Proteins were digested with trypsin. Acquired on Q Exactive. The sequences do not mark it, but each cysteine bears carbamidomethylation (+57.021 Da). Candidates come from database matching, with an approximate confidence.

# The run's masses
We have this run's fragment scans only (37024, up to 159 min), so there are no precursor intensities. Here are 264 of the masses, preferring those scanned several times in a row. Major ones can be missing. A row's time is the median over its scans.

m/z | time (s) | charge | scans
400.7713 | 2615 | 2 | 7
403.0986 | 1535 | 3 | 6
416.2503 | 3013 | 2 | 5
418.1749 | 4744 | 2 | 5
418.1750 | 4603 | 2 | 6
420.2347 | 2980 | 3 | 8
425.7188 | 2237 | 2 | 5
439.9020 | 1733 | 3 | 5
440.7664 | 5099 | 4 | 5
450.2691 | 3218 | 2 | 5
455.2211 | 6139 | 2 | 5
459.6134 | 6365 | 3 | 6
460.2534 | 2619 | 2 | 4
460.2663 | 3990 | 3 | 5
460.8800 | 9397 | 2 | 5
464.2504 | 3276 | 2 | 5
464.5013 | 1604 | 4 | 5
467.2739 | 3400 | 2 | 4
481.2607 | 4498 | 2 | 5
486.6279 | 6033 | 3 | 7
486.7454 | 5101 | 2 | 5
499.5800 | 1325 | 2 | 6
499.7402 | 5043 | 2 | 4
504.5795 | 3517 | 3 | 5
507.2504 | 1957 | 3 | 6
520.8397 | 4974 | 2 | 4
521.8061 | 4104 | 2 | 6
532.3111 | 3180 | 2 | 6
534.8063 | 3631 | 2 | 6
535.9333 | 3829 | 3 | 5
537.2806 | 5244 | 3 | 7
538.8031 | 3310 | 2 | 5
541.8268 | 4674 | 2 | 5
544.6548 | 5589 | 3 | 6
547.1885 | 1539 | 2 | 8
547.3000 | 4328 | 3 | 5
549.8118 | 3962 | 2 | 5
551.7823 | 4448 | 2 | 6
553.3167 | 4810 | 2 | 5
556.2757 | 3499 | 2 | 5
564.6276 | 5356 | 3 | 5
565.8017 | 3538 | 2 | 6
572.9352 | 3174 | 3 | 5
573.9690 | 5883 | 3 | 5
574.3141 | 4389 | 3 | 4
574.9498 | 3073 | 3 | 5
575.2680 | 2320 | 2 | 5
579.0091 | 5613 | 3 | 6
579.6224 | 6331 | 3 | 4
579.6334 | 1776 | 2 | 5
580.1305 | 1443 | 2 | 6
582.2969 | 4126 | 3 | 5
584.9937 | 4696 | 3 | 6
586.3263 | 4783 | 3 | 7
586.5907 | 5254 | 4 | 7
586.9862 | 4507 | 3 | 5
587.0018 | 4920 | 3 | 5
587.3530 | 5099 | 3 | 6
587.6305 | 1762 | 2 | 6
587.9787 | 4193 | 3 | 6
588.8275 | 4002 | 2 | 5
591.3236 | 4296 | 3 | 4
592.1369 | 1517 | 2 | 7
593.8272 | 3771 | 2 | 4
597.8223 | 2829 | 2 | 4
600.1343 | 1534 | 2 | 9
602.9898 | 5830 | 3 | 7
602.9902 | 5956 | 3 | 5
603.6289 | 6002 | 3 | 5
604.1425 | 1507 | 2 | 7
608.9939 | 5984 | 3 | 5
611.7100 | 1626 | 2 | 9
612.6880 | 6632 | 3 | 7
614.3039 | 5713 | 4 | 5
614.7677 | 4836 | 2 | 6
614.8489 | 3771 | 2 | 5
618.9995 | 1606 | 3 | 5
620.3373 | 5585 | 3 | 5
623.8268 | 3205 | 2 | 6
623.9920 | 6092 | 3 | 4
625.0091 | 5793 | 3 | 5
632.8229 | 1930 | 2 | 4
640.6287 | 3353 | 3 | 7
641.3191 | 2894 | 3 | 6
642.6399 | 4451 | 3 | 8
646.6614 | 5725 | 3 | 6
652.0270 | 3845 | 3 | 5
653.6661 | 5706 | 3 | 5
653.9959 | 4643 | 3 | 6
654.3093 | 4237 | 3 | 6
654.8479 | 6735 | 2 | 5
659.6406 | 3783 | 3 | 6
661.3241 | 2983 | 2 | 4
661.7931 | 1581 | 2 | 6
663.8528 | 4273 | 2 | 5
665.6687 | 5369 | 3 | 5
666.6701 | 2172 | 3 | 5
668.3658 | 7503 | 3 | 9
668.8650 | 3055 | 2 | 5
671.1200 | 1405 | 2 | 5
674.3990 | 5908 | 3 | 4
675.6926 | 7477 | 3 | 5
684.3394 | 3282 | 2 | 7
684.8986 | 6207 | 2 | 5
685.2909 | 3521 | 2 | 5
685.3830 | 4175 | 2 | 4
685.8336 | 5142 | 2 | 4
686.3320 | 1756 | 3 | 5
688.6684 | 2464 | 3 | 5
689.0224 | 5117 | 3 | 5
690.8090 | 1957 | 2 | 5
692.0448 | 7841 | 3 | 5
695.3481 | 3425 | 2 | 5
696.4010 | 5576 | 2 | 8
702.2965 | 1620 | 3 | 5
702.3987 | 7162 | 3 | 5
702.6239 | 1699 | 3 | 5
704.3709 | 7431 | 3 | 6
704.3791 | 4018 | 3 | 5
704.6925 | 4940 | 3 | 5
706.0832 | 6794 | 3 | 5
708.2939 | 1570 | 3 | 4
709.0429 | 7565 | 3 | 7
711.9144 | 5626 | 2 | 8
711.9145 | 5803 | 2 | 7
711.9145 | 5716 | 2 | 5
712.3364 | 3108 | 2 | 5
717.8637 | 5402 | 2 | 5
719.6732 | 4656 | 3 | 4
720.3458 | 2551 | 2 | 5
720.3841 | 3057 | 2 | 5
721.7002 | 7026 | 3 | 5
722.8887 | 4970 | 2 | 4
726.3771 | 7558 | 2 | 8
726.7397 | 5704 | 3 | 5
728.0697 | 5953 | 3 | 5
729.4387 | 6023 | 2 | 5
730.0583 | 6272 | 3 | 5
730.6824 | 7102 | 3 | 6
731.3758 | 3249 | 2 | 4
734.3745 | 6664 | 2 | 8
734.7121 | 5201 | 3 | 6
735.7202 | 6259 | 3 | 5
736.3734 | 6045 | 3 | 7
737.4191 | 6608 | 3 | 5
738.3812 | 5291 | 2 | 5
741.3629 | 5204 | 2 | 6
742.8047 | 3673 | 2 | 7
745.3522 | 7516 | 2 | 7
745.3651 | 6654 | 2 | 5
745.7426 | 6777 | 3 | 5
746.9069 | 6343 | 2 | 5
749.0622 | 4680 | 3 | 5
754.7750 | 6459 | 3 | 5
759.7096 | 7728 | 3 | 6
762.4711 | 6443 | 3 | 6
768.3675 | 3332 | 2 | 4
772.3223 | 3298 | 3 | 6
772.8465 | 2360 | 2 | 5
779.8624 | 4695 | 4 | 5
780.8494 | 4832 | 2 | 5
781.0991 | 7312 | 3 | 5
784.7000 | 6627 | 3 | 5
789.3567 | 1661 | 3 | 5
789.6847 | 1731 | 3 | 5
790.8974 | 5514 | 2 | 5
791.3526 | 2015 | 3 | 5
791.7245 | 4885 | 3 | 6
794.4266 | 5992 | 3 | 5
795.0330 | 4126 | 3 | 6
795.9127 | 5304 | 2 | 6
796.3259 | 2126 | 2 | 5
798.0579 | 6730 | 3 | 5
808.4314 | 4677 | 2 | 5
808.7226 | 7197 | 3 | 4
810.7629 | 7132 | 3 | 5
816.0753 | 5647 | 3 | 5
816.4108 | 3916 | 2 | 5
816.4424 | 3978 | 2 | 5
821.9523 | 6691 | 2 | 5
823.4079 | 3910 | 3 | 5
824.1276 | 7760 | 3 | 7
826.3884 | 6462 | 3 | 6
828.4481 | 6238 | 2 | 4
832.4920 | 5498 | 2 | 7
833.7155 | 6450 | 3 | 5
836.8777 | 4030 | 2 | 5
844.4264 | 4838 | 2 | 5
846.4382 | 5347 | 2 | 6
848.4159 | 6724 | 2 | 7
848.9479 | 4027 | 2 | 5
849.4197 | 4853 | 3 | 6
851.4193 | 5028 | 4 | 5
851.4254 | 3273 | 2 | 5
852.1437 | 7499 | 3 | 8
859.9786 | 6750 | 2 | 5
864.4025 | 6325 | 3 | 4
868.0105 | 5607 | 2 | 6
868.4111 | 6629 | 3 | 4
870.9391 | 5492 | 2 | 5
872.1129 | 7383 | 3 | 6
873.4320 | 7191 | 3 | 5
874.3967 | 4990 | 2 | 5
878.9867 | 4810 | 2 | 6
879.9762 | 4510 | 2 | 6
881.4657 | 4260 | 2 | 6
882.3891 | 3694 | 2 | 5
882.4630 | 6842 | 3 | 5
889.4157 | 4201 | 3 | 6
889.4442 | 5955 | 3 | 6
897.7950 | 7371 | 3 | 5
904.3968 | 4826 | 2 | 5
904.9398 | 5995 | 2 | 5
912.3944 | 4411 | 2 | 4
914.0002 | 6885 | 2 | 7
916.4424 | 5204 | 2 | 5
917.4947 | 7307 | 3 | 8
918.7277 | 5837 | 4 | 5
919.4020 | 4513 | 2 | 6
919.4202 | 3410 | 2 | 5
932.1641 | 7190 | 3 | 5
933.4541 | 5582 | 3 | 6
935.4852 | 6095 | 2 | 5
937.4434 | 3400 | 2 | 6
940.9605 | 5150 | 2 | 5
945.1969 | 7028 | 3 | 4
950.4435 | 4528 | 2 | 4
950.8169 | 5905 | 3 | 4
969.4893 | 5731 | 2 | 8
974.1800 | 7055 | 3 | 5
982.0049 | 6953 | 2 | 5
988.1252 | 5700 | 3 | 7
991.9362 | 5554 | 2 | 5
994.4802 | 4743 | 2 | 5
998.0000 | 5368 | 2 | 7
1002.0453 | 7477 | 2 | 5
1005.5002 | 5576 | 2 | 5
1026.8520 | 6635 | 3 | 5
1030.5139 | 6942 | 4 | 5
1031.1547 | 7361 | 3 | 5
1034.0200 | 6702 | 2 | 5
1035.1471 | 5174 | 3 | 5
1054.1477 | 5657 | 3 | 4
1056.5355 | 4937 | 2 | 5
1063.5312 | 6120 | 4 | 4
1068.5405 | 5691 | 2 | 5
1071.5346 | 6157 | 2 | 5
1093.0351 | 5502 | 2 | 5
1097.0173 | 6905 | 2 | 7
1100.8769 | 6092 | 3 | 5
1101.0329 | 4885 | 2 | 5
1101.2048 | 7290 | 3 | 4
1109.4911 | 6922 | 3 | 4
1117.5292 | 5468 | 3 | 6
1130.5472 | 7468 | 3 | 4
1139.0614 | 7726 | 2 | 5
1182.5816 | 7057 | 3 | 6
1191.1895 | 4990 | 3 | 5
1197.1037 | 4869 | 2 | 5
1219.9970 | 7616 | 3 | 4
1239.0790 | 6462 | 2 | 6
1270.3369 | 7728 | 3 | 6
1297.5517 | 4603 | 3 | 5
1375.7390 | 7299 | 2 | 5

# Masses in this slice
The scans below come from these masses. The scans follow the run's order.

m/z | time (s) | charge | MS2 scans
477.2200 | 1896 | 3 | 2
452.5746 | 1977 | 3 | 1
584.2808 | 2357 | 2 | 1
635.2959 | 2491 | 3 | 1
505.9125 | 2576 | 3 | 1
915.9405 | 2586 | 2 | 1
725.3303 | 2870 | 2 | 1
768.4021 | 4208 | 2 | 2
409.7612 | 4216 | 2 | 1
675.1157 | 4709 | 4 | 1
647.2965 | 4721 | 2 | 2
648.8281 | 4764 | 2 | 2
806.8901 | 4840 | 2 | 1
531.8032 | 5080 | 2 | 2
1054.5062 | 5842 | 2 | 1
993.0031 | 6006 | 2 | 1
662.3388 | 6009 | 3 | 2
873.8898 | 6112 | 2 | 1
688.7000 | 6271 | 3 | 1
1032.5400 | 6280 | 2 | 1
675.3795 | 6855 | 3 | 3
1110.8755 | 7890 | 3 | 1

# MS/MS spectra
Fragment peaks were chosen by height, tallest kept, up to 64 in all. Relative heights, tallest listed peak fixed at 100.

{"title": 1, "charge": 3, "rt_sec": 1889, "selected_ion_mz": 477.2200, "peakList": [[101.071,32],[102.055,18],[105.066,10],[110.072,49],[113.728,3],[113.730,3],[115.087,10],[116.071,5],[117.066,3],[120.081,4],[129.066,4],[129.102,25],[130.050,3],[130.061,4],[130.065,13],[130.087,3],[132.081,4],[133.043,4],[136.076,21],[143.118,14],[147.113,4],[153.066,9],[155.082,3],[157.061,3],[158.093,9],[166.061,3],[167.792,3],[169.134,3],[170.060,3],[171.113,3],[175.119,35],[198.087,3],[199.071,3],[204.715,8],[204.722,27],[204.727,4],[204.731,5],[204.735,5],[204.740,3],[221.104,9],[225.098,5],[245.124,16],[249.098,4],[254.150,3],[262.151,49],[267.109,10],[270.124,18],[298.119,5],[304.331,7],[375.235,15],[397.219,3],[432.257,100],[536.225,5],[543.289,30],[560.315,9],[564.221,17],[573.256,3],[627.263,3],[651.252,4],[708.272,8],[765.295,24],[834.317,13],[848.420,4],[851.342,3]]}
Annotated peaks:
175.119: y1
262.151: y2
375.235: y3
432.257: y4
560.315: y5
848.420: y9
158.093: y1-NH3
245.124: y2-NH3
543.289: y5-NH3
298.119: b2-H2O
564.221: b4-H2O
651.252: b5-H2O
708.272: b6-H2O
765.295: b7-H2O
102.055: a1
143.118: internal GI-CO
171.113: internal GI
225.098: internal HS
249.098: internal EH-H2O
267.109: internal EH
101.071: immonium Q
110.072: immonium H
Assignment: EWEHSGGSQGISR
Reliability: near certain

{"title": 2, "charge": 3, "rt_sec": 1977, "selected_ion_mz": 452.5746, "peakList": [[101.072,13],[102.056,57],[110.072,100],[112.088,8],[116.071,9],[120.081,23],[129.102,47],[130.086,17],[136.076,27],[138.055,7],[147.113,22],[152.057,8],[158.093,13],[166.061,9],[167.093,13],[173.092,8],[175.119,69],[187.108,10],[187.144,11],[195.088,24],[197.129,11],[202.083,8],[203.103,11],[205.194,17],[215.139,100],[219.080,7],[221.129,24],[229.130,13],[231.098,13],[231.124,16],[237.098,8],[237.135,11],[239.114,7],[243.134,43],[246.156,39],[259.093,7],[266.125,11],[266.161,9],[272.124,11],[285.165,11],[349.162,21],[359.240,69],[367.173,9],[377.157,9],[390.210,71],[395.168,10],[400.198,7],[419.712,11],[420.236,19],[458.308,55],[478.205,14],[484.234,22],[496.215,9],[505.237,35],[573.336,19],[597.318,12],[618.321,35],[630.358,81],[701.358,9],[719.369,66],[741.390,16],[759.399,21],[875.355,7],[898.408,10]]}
Annotated peaks:
175.119: y1
246.156: y2
359.240: y3
458.308: y4
573.336: y5
630.358: y6
759.399: y7
266.161: b2
484.234: b4
597.318: b5
898.408: b8
158.093: y1-NH3
229.130: y2-NH3
741.390: y7-H2O
420.236: b4-CH4SO
272.124: internal GDV
102.056: immonium E
110.072: immonium H
112.088: immonium R-NH3
Assignment: KHAM(ox)IEGDVIAR
Reliability: near certain

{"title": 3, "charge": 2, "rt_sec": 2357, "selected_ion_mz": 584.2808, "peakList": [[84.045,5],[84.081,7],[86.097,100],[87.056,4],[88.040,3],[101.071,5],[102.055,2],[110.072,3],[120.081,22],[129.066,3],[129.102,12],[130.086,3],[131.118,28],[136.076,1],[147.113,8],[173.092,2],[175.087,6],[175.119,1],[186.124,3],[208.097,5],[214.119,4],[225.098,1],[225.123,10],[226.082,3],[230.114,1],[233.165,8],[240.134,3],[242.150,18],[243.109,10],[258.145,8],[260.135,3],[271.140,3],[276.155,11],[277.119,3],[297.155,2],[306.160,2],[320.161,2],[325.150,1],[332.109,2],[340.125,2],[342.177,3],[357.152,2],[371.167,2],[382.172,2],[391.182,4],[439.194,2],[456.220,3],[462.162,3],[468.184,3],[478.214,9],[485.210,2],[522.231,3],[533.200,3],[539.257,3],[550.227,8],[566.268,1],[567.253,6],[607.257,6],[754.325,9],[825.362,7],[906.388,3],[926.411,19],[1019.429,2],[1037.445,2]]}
Annotated peaks:
147.113: y1
276.155: y2
391.182: y3
478.214: y4
607.257: y5
754.325: y6
825.362: y7
926.411: y8
242.150: b2
129.102: y1-H2O
130.086: y1-NH3
258.145: y2-H2O
1037.445: y9-NH3
225.123: b2-NH3
173.092: internal TA
230.114: internal QT
277.119: internal FE
320.161: internal TAF
332.109: internal ESD
84.045: immonium E-H2O
84.081: immonium K-NH3
86.097: immonium L/I
88.040: immonium D
101.071: immonium Q
102.055: immonium E
120.081: immonium F
Assignment: IQTAFESDEK
Reliability: near certain

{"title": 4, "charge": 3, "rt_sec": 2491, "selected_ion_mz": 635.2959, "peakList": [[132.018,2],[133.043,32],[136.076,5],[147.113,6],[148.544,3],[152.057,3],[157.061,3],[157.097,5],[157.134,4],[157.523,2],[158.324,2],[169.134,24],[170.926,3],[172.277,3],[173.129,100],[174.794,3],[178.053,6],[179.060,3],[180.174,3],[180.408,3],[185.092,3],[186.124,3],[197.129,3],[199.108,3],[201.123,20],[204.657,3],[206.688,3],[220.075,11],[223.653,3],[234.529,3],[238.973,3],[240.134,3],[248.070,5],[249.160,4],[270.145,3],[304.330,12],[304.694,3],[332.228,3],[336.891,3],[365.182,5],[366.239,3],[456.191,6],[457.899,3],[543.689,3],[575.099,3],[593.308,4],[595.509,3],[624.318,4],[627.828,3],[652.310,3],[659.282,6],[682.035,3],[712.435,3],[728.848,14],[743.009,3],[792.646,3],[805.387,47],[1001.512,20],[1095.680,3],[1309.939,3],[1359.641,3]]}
Annotated peaks:
147.113: y1
332.228: y3
593.308: y5
805.387: y7
1001.512: y9
1359.641: y12
728.848: y13^2
201.123: b2
173.129: a2
157.097: internal SP-CO
169.134: internal PV-CO
185.092: internal SP
186.124: internal GK
197.129: internal PV
199.108: internal PT
220.075: internal CS-CO
248.070: internal CS
456.191: internal PPTC
652.310: internal PPTCPV
659.282: internal PDCTGK
133.043: immonium C(cam)
Assignment: SICSPPTCPVPDCTGKK
Reliability: near certain

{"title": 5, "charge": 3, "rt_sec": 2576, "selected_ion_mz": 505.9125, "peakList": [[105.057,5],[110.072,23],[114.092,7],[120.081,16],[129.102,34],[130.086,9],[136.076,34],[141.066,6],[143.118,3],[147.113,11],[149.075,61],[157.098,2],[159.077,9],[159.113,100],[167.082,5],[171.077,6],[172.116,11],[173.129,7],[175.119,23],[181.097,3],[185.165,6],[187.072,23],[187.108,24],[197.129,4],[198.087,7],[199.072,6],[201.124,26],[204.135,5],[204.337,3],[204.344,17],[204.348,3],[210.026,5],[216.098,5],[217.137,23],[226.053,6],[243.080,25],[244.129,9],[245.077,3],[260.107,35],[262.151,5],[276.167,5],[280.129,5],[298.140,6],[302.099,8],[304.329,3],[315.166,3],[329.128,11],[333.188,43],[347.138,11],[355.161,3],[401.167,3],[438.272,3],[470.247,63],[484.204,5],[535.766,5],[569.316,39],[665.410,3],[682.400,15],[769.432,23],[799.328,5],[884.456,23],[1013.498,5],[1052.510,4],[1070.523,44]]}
Annotated peaks: nothing assigned
Assignment: no reliable match

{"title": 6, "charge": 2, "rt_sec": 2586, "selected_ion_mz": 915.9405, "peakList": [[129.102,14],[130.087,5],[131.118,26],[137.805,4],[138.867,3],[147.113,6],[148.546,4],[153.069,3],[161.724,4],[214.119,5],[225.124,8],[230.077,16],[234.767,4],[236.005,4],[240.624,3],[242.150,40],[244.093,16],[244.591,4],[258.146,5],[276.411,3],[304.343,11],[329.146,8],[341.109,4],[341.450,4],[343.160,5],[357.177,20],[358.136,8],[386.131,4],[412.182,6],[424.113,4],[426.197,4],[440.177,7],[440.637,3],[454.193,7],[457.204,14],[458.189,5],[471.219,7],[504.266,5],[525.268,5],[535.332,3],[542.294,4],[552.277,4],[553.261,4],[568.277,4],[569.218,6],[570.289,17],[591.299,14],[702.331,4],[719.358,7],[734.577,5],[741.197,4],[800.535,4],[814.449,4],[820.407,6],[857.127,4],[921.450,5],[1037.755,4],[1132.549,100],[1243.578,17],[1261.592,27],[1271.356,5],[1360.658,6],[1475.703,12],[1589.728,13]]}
Annotated peaks:
147.113: y1
504.266: y4
591.299: y5
719.358: y6
820.407: y7
921.450: y8
1132.549: y10
1261.592: y11
1360.658: y12
1589.728: y14
242.150: b2
357.177: b3
471.219: b4
570.289: b5
129.102: y1-H2O
130.087: y1-NH3
258.146: y2-H2O
702.331: y6-NH3
1243.578: y11-H2O
225.124: b2-NH3
454.193: b4-NH3
552.277: b5-H2O
553.261: b5-NH3
542.294: a5
214.119: internal NV
230.077: internal DN
244.093: internal QD
329.146: internal DNV
343.160: internal NVE
358.136: internal QDN
457.204: internal QDNV
458.189: internal DNVE
Assignment: IQDNVEPNTTQSDLEK
Reliability: near certain

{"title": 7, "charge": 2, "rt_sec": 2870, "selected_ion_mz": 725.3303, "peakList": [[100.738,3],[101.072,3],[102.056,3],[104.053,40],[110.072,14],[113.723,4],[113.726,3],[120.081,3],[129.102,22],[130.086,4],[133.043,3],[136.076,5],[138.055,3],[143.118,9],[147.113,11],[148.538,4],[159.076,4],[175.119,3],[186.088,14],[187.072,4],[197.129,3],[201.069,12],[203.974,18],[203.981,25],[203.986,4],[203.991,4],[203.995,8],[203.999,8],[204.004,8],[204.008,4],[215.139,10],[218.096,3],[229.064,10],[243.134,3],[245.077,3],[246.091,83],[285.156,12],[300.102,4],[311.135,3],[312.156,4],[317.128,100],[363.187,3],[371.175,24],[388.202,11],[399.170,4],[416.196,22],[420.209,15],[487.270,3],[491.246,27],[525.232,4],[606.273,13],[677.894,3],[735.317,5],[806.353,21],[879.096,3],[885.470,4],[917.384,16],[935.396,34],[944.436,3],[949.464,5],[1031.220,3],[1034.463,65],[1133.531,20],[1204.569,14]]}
Annotated peaks:
147.113: y1
363.187: y3
420.209: y4
491.246: y5
606.273: y6
735.317: y7
806.353: y8
935.396: y9
1034.463: y10
1133.531: y11
1204.569: y12
246.091: b2
317.128: b3
416.196: b4
129.102: y1-H2O
130.086: y1-NH3
917.384: y9-H2O
229.064: b2-NH3
300.102: b3-NH3
399.170: b4-NH3
218.096: a2
388.202: a4
159.076: internal DA-CO
186.088: internal NA
187.072: internal DA
245.077: internal ED
285.156: internal NAV
102.056: immonium E
104.053: immonium M
Assignment: MNAVVEAEDAGSEK
Reliability: near certain

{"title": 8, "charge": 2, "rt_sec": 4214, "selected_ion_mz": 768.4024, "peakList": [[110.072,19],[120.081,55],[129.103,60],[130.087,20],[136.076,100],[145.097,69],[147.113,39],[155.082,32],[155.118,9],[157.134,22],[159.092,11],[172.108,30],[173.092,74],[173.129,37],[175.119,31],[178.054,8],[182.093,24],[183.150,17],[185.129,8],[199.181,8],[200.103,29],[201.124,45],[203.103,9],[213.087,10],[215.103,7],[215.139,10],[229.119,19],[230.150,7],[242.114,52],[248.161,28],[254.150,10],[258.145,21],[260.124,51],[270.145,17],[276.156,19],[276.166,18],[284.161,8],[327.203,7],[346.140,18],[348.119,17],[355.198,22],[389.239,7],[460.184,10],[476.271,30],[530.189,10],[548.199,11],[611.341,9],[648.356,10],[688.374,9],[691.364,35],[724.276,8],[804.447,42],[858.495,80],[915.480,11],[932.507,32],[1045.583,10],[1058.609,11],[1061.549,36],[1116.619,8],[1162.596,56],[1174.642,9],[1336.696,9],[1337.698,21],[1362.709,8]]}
Annotated peaks:
147.113: y1
276.156: y2
389.239: y3
476.271: y4
691.364: y6
804.447: y7
932.507: y8
1061.549: y9
1162.596: y10
1362.709: y12
173.092: b2
260.124: b3
129.103: y1-H2O
130.087: y1-NH3
258.145: y2-H2O
915.480: y8-NH3
155.082: b2-H2O
242.114: b3-H2O
355.198: b4-H2O
145.097: a2
173.129: internal SL-CO
201.124: internal SL
215.139: internal LT
Assignment: TASLTEQLSQSLEK isolated at M+1
Reliability: near certain

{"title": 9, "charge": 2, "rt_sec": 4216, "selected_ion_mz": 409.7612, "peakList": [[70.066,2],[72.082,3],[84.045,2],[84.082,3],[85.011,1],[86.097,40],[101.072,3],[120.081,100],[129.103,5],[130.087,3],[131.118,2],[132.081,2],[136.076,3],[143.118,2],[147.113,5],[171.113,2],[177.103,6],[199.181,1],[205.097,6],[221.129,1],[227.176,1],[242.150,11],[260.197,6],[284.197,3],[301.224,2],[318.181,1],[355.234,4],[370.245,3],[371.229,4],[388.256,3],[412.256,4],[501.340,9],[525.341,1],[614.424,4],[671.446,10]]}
Annotated peaks:
147.113: y1
260.197: y2
388.256: y3
501.340: y4
614.424: y5
671.446: y6
205.097: b2
318.181: b3
129.103: y1-H2O
130.087: y1-NH3
370.245: y3-H2O
371.229: y3-NH3
177.103: a2
143.118: internal GI-CO
171.113: internal GI
199.181: internal IL-CO
227.176: internal IL
242.150: internal LQ
284.197: internal GIL
355.234: internal ILQ
412.256: internal GILQ
84.045: immonium Q-NH3
84.082: immonium K-NH3
86.097: immonium L/I
101.072: immonium Q
120.081: immonium F
Assignment: FGILQIK
Reliability: long shot
Other candidates: FGIQLIK (long shot); GLFLQLK (long shot)

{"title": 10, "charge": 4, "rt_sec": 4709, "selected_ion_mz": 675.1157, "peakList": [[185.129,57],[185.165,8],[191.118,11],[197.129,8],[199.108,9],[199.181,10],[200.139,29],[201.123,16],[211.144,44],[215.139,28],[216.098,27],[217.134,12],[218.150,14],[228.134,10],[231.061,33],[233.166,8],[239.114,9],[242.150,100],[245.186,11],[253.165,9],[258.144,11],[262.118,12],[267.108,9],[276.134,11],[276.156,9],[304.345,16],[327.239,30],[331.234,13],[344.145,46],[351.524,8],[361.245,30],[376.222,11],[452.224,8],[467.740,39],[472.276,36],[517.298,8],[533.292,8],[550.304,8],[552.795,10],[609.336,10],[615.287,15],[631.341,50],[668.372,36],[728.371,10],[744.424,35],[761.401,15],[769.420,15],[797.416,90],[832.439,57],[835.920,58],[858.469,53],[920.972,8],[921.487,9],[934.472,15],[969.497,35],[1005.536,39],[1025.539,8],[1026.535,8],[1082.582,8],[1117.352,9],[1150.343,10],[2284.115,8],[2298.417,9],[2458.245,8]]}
Annotated peaks:
361.245: y3
533.292: y5
761.401: y7
832.439: y8
969.497: y9
1082.582: y10
668.372: b6
797.416: b7
934.472: b8
467.740: b8^2
552.795: b10^2
609.336: b11^2
258.144: y5-H2O^2
253.165: b2-NH3
769.420: a7
Assignment: LRTPAEEHLGILGPMLHAEVGDTIK
Reliability: very likely

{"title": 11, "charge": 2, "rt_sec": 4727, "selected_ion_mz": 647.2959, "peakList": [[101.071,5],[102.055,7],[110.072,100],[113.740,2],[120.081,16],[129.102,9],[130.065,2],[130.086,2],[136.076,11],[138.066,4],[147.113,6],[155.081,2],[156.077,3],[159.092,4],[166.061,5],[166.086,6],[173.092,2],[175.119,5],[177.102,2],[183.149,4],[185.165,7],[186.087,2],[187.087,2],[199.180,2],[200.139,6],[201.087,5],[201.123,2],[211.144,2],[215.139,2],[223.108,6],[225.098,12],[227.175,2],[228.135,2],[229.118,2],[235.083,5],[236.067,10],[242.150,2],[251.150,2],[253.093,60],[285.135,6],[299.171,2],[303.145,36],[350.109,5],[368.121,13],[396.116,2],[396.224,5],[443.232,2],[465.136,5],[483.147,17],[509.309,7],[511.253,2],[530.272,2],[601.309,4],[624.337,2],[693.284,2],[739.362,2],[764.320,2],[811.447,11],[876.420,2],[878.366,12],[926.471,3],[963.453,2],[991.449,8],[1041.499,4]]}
Annotated peaks:
166.086: y1
303.145: y2
530.272: y4
601.309: y5
811.447: y7
926.471: y8
1041.499: y9
253.093: b2
368.121: b3
483.147: b4
693.284: b6
764.320: b7
878.366: b8
991.449: b9
285.135: y2-H2O
235.083: b2-H2O
350.109: b3-H2O
465.136: b4-H2O
225.098: a2
963.453: a9
183.149: internal PL-CO
186.087: internal AN
200.139: internal NI-CO
211.144: internal PL
228.135: internal NI
251.150: internal IH
299.171: internal LAN
396.224: internal PLAN
509.309: internal PLANI
110.072: immonium H
120.081: immonium F
Assignment: DHDDPLANIHF
Reliability: near certain

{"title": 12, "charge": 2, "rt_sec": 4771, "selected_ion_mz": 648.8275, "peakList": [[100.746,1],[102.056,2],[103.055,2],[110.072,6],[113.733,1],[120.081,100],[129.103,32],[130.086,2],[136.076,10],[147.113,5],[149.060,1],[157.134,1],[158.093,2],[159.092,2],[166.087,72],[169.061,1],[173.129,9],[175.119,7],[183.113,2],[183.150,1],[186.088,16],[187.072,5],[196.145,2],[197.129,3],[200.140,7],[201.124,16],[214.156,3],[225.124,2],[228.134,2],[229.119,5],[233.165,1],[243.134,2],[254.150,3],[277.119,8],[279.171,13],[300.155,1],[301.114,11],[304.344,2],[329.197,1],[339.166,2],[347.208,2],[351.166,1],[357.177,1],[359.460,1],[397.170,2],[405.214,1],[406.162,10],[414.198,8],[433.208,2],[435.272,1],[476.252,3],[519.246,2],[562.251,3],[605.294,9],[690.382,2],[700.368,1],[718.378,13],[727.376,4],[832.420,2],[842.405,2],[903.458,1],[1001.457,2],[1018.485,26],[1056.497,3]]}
Annotated peaks:
166.087: y1
279.171: y2
200.140: b2
347.208: b3
476.252: b4
605.294: b5
718.378: b6
832.420: b7
903.458: b8
1018.485: b9
562.251: y5-NH3
183.113: b2-NH3
329.197: b3-H2O
700.368: b6-H2O
1001.457: b9-NH3
690.382: a6
158.093: internal NA-CO
186.088: internal NA
187.072: internal AD
201.124: internal DL-CO
225.124: internal EI-H2O
228.134: internal IN
229.119: internal DL
243.134: internal EI
277.119: internal FE
300.155: internal ADL
301.114: internal NAD
339.166: internal EIN-H2O
357.177: internal EIN
405.214: internal KFE
406.162: internal FEE
414.198: internal INAD
519.246: internal FEEI
102.056: immonium E
120.081: immonium F
Assignment: AKFEEINADLF
Reliability: near certain

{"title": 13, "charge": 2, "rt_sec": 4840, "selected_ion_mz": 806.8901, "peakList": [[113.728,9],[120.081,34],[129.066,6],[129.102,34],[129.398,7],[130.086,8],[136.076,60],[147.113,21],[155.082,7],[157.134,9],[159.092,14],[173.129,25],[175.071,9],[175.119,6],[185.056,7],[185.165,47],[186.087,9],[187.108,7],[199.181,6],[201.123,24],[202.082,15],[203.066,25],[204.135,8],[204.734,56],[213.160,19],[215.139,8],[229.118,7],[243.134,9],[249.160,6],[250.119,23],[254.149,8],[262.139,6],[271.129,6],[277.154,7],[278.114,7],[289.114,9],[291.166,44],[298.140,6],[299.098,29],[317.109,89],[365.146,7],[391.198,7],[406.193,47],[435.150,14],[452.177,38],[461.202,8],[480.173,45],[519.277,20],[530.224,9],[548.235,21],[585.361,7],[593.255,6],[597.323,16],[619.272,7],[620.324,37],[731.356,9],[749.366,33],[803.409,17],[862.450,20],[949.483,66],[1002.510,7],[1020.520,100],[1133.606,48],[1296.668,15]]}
Annotated peaks:
147.113: y1
204.135: y2
291.166: y3
406.193: y4
519.277: y5
620.324: y6
749.366: y7
862.450: y8
949.483: y9
1020.520: y10
1133.606: y11
1296.668: y12
203.066: b2
317.109: b3
480.173: b4
593.255: b5
129.102: y1-H2O
130.086: y1-NH3
187.108: y2-NH3
731.356: y7-H2O
1002.510: y10-H2O
185.056: b2-H2O
299.098: b3-H2O
175.071: a2
289.114: a3
452.177: a4
173.129: internal SL-CO
201.123: internal SL
202.082: internal SN
215.139: internal TL
229.118: internal LD
243.134: internal LE
249.160: internal YL-CO
250.119: internal NY-CO
277.154: internal YL
278.114: internal NY
365.146: internal SNY
391.198: internal NYL
136.076: immonium Y
Assignment: DSNYLASLETLDSGK
Reliability: near certain

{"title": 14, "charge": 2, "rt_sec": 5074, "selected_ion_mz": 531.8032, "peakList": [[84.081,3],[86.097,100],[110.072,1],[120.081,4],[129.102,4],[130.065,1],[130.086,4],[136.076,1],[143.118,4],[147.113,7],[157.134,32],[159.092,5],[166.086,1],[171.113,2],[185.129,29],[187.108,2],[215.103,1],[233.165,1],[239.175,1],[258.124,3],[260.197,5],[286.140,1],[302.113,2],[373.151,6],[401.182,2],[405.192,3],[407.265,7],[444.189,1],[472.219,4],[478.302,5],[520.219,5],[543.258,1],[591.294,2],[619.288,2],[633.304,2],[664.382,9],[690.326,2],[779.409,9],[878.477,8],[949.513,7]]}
Annotated peaks:
147.113: y1
260.197: y2
407.265: y3
478.302: y4
664.382: y5
779.409: y6
878.477: y7
949.513: y8
185.129: b2
129.102: y1-H2O
130.086: y1-NH3
157.134: a2
143.118: internal AV-CO
171.113: internal AV
187.108: internal VD-CO
215.103: internal VD
258.124: internal WA
286.140: internal AVD
302.113: internal DW
373.151: internal DWA
401.182: internal VDW
405.192: internal WAF
472.219: internal AVDW
520.219: internal DWAF
84.081: immonium K-NH3
86.097: immonium L/I
120.081: immonium F
159.092: immonium W
Assignment: IAVDWAFIK
Reliability: near certain

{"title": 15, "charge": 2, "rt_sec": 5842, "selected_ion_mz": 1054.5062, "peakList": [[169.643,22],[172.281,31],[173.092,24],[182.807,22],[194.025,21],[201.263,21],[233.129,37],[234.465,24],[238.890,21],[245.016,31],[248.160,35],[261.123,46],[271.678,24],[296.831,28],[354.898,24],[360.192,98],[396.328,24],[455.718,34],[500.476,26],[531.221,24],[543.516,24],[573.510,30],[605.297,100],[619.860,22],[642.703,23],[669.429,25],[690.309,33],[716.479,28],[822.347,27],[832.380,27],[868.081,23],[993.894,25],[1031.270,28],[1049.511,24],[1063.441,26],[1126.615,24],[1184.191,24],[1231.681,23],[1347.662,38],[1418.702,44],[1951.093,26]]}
Annotated peaks:
248.160: y2
605.297: y5
822.347: y7
1347.662: y12
1418.702: y13
690.309: b6
832.380: b8
360.192: internal PYV
Assignment: TNDPYVAALDLIGCPMETK
Reliability: very likely

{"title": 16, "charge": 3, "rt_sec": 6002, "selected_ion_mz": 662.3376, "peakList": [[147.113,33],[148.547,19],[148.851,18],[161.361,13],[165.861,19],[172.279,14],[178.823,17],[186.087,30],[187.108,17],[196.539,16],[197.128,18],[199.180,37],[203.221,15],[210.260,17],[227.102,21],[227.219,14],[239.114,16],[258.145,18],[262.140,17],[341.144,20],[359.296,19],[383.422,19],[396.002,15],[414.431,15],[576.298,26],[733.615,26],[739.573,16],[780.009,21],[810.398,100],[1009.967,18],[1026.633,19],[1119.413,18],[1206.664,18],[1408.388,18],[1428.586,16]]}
Annotated peaks:
147.113: y1
262.140: y2
576.298: y5
810.398: y7
186.087: b2
258.145: internal ASV
Assignment: ANNTIYGLAASVFSSNIDK
Reliability: very likely

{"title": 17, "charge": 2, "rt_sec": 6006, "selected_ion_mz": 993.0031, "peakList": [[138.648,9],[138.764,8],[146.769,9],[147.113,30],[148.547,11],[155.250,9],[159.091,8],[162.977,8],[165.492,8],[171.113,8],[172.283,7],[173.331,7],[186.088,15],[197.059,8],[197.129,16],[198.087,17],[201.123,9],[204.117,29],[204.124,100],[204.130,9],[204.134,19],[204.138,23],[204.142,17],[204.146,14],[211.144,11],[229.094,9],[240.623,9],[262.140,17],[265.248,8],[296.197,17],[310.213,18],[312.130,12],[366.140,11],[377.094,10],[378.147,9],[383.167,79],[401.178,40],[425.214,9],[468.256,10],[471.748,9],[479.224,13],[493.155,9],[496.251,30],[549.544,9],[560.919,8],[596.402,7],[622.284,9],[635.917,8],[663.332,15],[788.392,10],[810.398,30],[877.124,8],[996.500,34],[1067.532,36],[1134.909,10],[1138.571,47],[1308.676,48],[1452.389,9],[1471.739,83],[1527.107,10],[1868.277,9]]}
Same neutral mass as scan 16, in a different charge state and at about the same time. Recurring here: that scan's b2, y1, y2 and y7.
Annotated peaks:
147.113: y1
262.140: y2
663.332: y6
810.398: y7
996.500: y9
1067.532: y10
1138.571: y11
1308.676: y13
1471.739: y14
186.088: b2
401.178: b4
383.167: b4-H2O
496.251: b5-H2O
171.113: internal GL
229.094: internal NN
Assignment: ANNTIYGLAASVFSSNIDK
Reliability: near certain

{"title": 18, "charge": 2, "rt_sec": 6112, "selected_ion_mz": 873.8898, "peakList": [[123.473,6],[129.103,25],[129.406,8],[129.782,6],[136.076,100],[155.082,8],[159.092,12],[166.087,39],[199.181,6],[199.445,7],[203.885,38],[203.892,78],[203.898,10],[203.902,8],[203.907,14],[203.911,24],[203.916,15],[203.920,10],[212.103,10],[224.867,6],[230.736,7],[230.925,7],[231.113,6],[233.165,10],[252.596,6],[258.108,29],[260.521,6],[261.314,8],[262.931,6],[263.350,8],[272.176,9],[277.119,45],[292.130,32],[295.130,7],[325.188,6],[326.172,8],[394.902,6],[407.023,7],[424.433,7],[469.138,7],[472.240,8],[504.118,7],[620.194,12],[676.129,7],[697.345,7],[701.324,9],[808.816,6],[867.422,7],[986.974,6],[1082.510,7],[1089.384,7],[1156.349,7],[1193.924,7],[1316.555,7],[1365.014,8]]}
Annotated peaks: nothing assigned
Assignment: no confident match

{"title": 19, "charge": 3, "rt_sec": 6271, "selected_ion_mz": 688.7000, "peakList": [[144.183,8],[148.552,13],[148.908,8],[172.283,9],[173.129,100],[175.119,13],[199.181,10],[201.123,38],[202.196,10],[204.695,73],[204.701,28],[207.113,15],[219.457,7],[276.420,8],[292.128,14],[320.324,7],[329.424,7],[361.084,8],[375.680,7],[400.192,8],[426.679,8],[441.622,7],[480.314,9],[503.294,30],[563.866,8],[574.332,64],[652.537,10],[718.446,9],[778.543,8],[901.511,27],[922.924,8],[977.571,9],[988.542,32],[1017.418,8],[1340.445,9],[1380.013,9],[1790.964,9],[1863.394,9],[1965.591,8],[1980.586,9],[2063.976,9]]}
Annotated peaks:
175.119: y1
503.294: y4
574.332: y5
901.511: y8
988.542: y9
201.123: b2
173.129: a2
292.128: internal SFG
Assignment: SISFGELNNLSDVLATNLR isolated at M+1
Reliability: very likely

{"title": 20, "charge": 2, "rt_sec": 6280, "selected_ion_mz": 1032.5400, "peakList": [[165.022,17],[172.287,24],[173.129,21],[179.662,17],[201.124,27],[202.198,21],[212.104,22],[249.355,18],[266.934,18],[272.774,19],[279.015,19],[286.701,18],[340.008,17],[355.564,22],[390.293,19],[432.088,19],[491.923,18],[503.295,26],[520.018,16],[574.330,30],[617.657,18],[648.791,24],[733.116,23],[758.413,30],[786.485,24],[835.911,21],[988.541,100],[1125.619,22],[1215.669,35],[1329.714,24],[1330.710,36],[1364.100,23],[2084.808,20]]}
Annotated peaks:
503.295: y4
574.330: y5
786.485: y7
988.541: y9
1215.669: y11
1329.714: y12
201.124: b2
173.129: a2
1330.710: y12 M+1
Assignment: SISFGELNNLSDVLATNLR isolated at M+1
Reliability: likely
Other candidates: SISFGELN(deam)NLSDVLATNLR (long shot)

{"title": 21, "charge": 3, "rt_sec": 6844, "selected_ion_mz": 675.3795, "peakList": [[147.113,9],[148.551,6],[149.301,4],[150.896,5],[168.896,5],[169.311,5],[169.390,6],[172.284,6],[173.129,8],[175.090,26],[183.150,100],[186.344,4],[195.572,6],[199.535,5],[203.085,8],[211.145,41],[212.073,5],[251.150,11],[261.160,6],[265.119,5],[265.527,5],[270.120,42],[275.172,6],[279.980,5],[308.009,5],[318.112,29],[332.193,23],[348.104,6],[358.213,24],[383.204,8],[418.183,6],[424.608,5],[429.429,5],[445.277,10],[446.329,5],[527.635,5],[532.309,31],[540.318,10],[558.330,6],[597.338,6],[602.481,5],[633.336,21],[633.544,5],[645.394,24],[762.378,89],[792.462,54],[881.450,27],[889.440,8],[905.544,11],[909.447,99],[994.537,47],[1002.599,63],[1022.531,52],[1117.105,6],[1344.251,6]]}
Annotated peaks:
147.113: y1
275.172: y2
332.193: y3
445.277: y4
532.309: y5
645.394: y6
792.462: y7
905.544: y8
1002.599: y9
633.336: b5
762.378: b6
909.447: b7
1022.531: b8
881.450: a7
994.537: a8
183.150: internal LP-CO
211.145: internal LP
261.160: internal FL
358.213: internal FLP
558.330: internal PIFLS
Assignment: RISFEEFLPIFLSIGQK
Reliability: near certain

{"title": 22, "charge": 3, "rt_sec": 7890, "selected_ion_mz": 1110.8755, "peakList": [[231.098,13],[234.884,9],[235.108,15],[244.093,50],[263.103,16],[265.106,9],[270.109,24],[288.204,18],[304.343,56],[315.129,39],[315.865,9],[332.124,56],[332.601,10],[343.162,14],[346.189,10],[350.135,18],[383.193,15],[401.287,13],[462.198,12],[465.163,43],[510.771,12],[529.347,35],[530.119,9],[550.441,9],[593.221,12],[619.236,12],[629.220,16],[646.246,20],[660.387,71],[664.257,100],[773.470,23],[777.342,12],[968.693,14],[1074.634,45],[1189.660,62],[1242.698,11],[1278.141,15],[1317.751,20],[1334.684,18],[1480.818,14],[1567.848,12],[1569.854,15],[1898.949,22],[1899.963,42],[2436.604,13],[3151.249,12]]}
Annotated peaks:
288.204: y2
401.287: y3
529.347: y4
660.387: y5
773.470: y6
1074.634: y9
1189.660: y10
1317.751: y11
1480.818: y12
1567.848: y13
1898.949: y16
350.135: b3
465.163: b4
593.221: b5
664.257: b6
777.342: b7
332.124: b3-H2O
646.246: b6-H2O
235.108: internal SF
244.093: internal DQ
263.103: internal FD
315.129: internal DQA
343.162: internal LDN
462.198: internal FDQA
1899.963: y16 M+1
Assignment: DSFDQAIAELDNLSEDSYKDSTLIMQLLR
Reliability: near certain

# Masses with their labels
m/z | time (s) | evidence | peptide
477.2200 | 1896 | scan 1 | EWEHSGGSQGISR
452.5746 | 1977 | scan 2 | KHAM(ox)IEGDVIAR
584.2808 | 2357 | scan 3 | IQTAFESDEK
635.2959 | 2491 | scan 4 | SICSPPTCPVPDCTGKK
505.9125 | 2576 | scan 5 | unknown
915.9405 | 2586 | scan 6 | IQDNVEPNTTQSDLEK
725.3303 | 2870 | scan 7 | MNAVVEAEDAGSEK
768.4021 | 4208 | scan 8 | TASLTEQLSQSLEK isolated at M+1
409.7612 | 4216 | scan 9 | FGILQIK (only a guess)
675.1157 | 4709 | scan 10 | LRTPAEEHLGILGPMLHAEVGDTIK
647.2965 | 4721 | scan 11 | DHDDPLANIHF
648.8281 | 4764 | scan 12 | AKFEEINADLF
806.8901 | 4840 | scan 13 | DSNYLASLETLDSGK
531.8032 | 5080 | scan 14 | IAVDWAFIK
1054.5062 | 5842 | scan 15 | TNDPYVAALDLIGCPMETK
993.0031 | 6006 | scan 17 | ANNTIYGLAASVFSSNIDK
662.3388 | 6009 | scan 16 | ANNTIYGLAASVFSSNIDK
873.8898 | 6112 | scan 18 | unknown
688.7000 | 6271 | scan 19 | SISFGELNNLSDVLATNLR isolated at M+1
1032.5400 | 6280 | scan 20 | SISFGELNNLSDVLATNLR isolated at M+1 (uncertain)
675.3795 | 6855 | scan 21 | RISFEEFLPIFLSIGQK
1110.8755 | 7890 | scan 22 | DSFDQAIAELDNLSEDSYKDSTLIMQLLR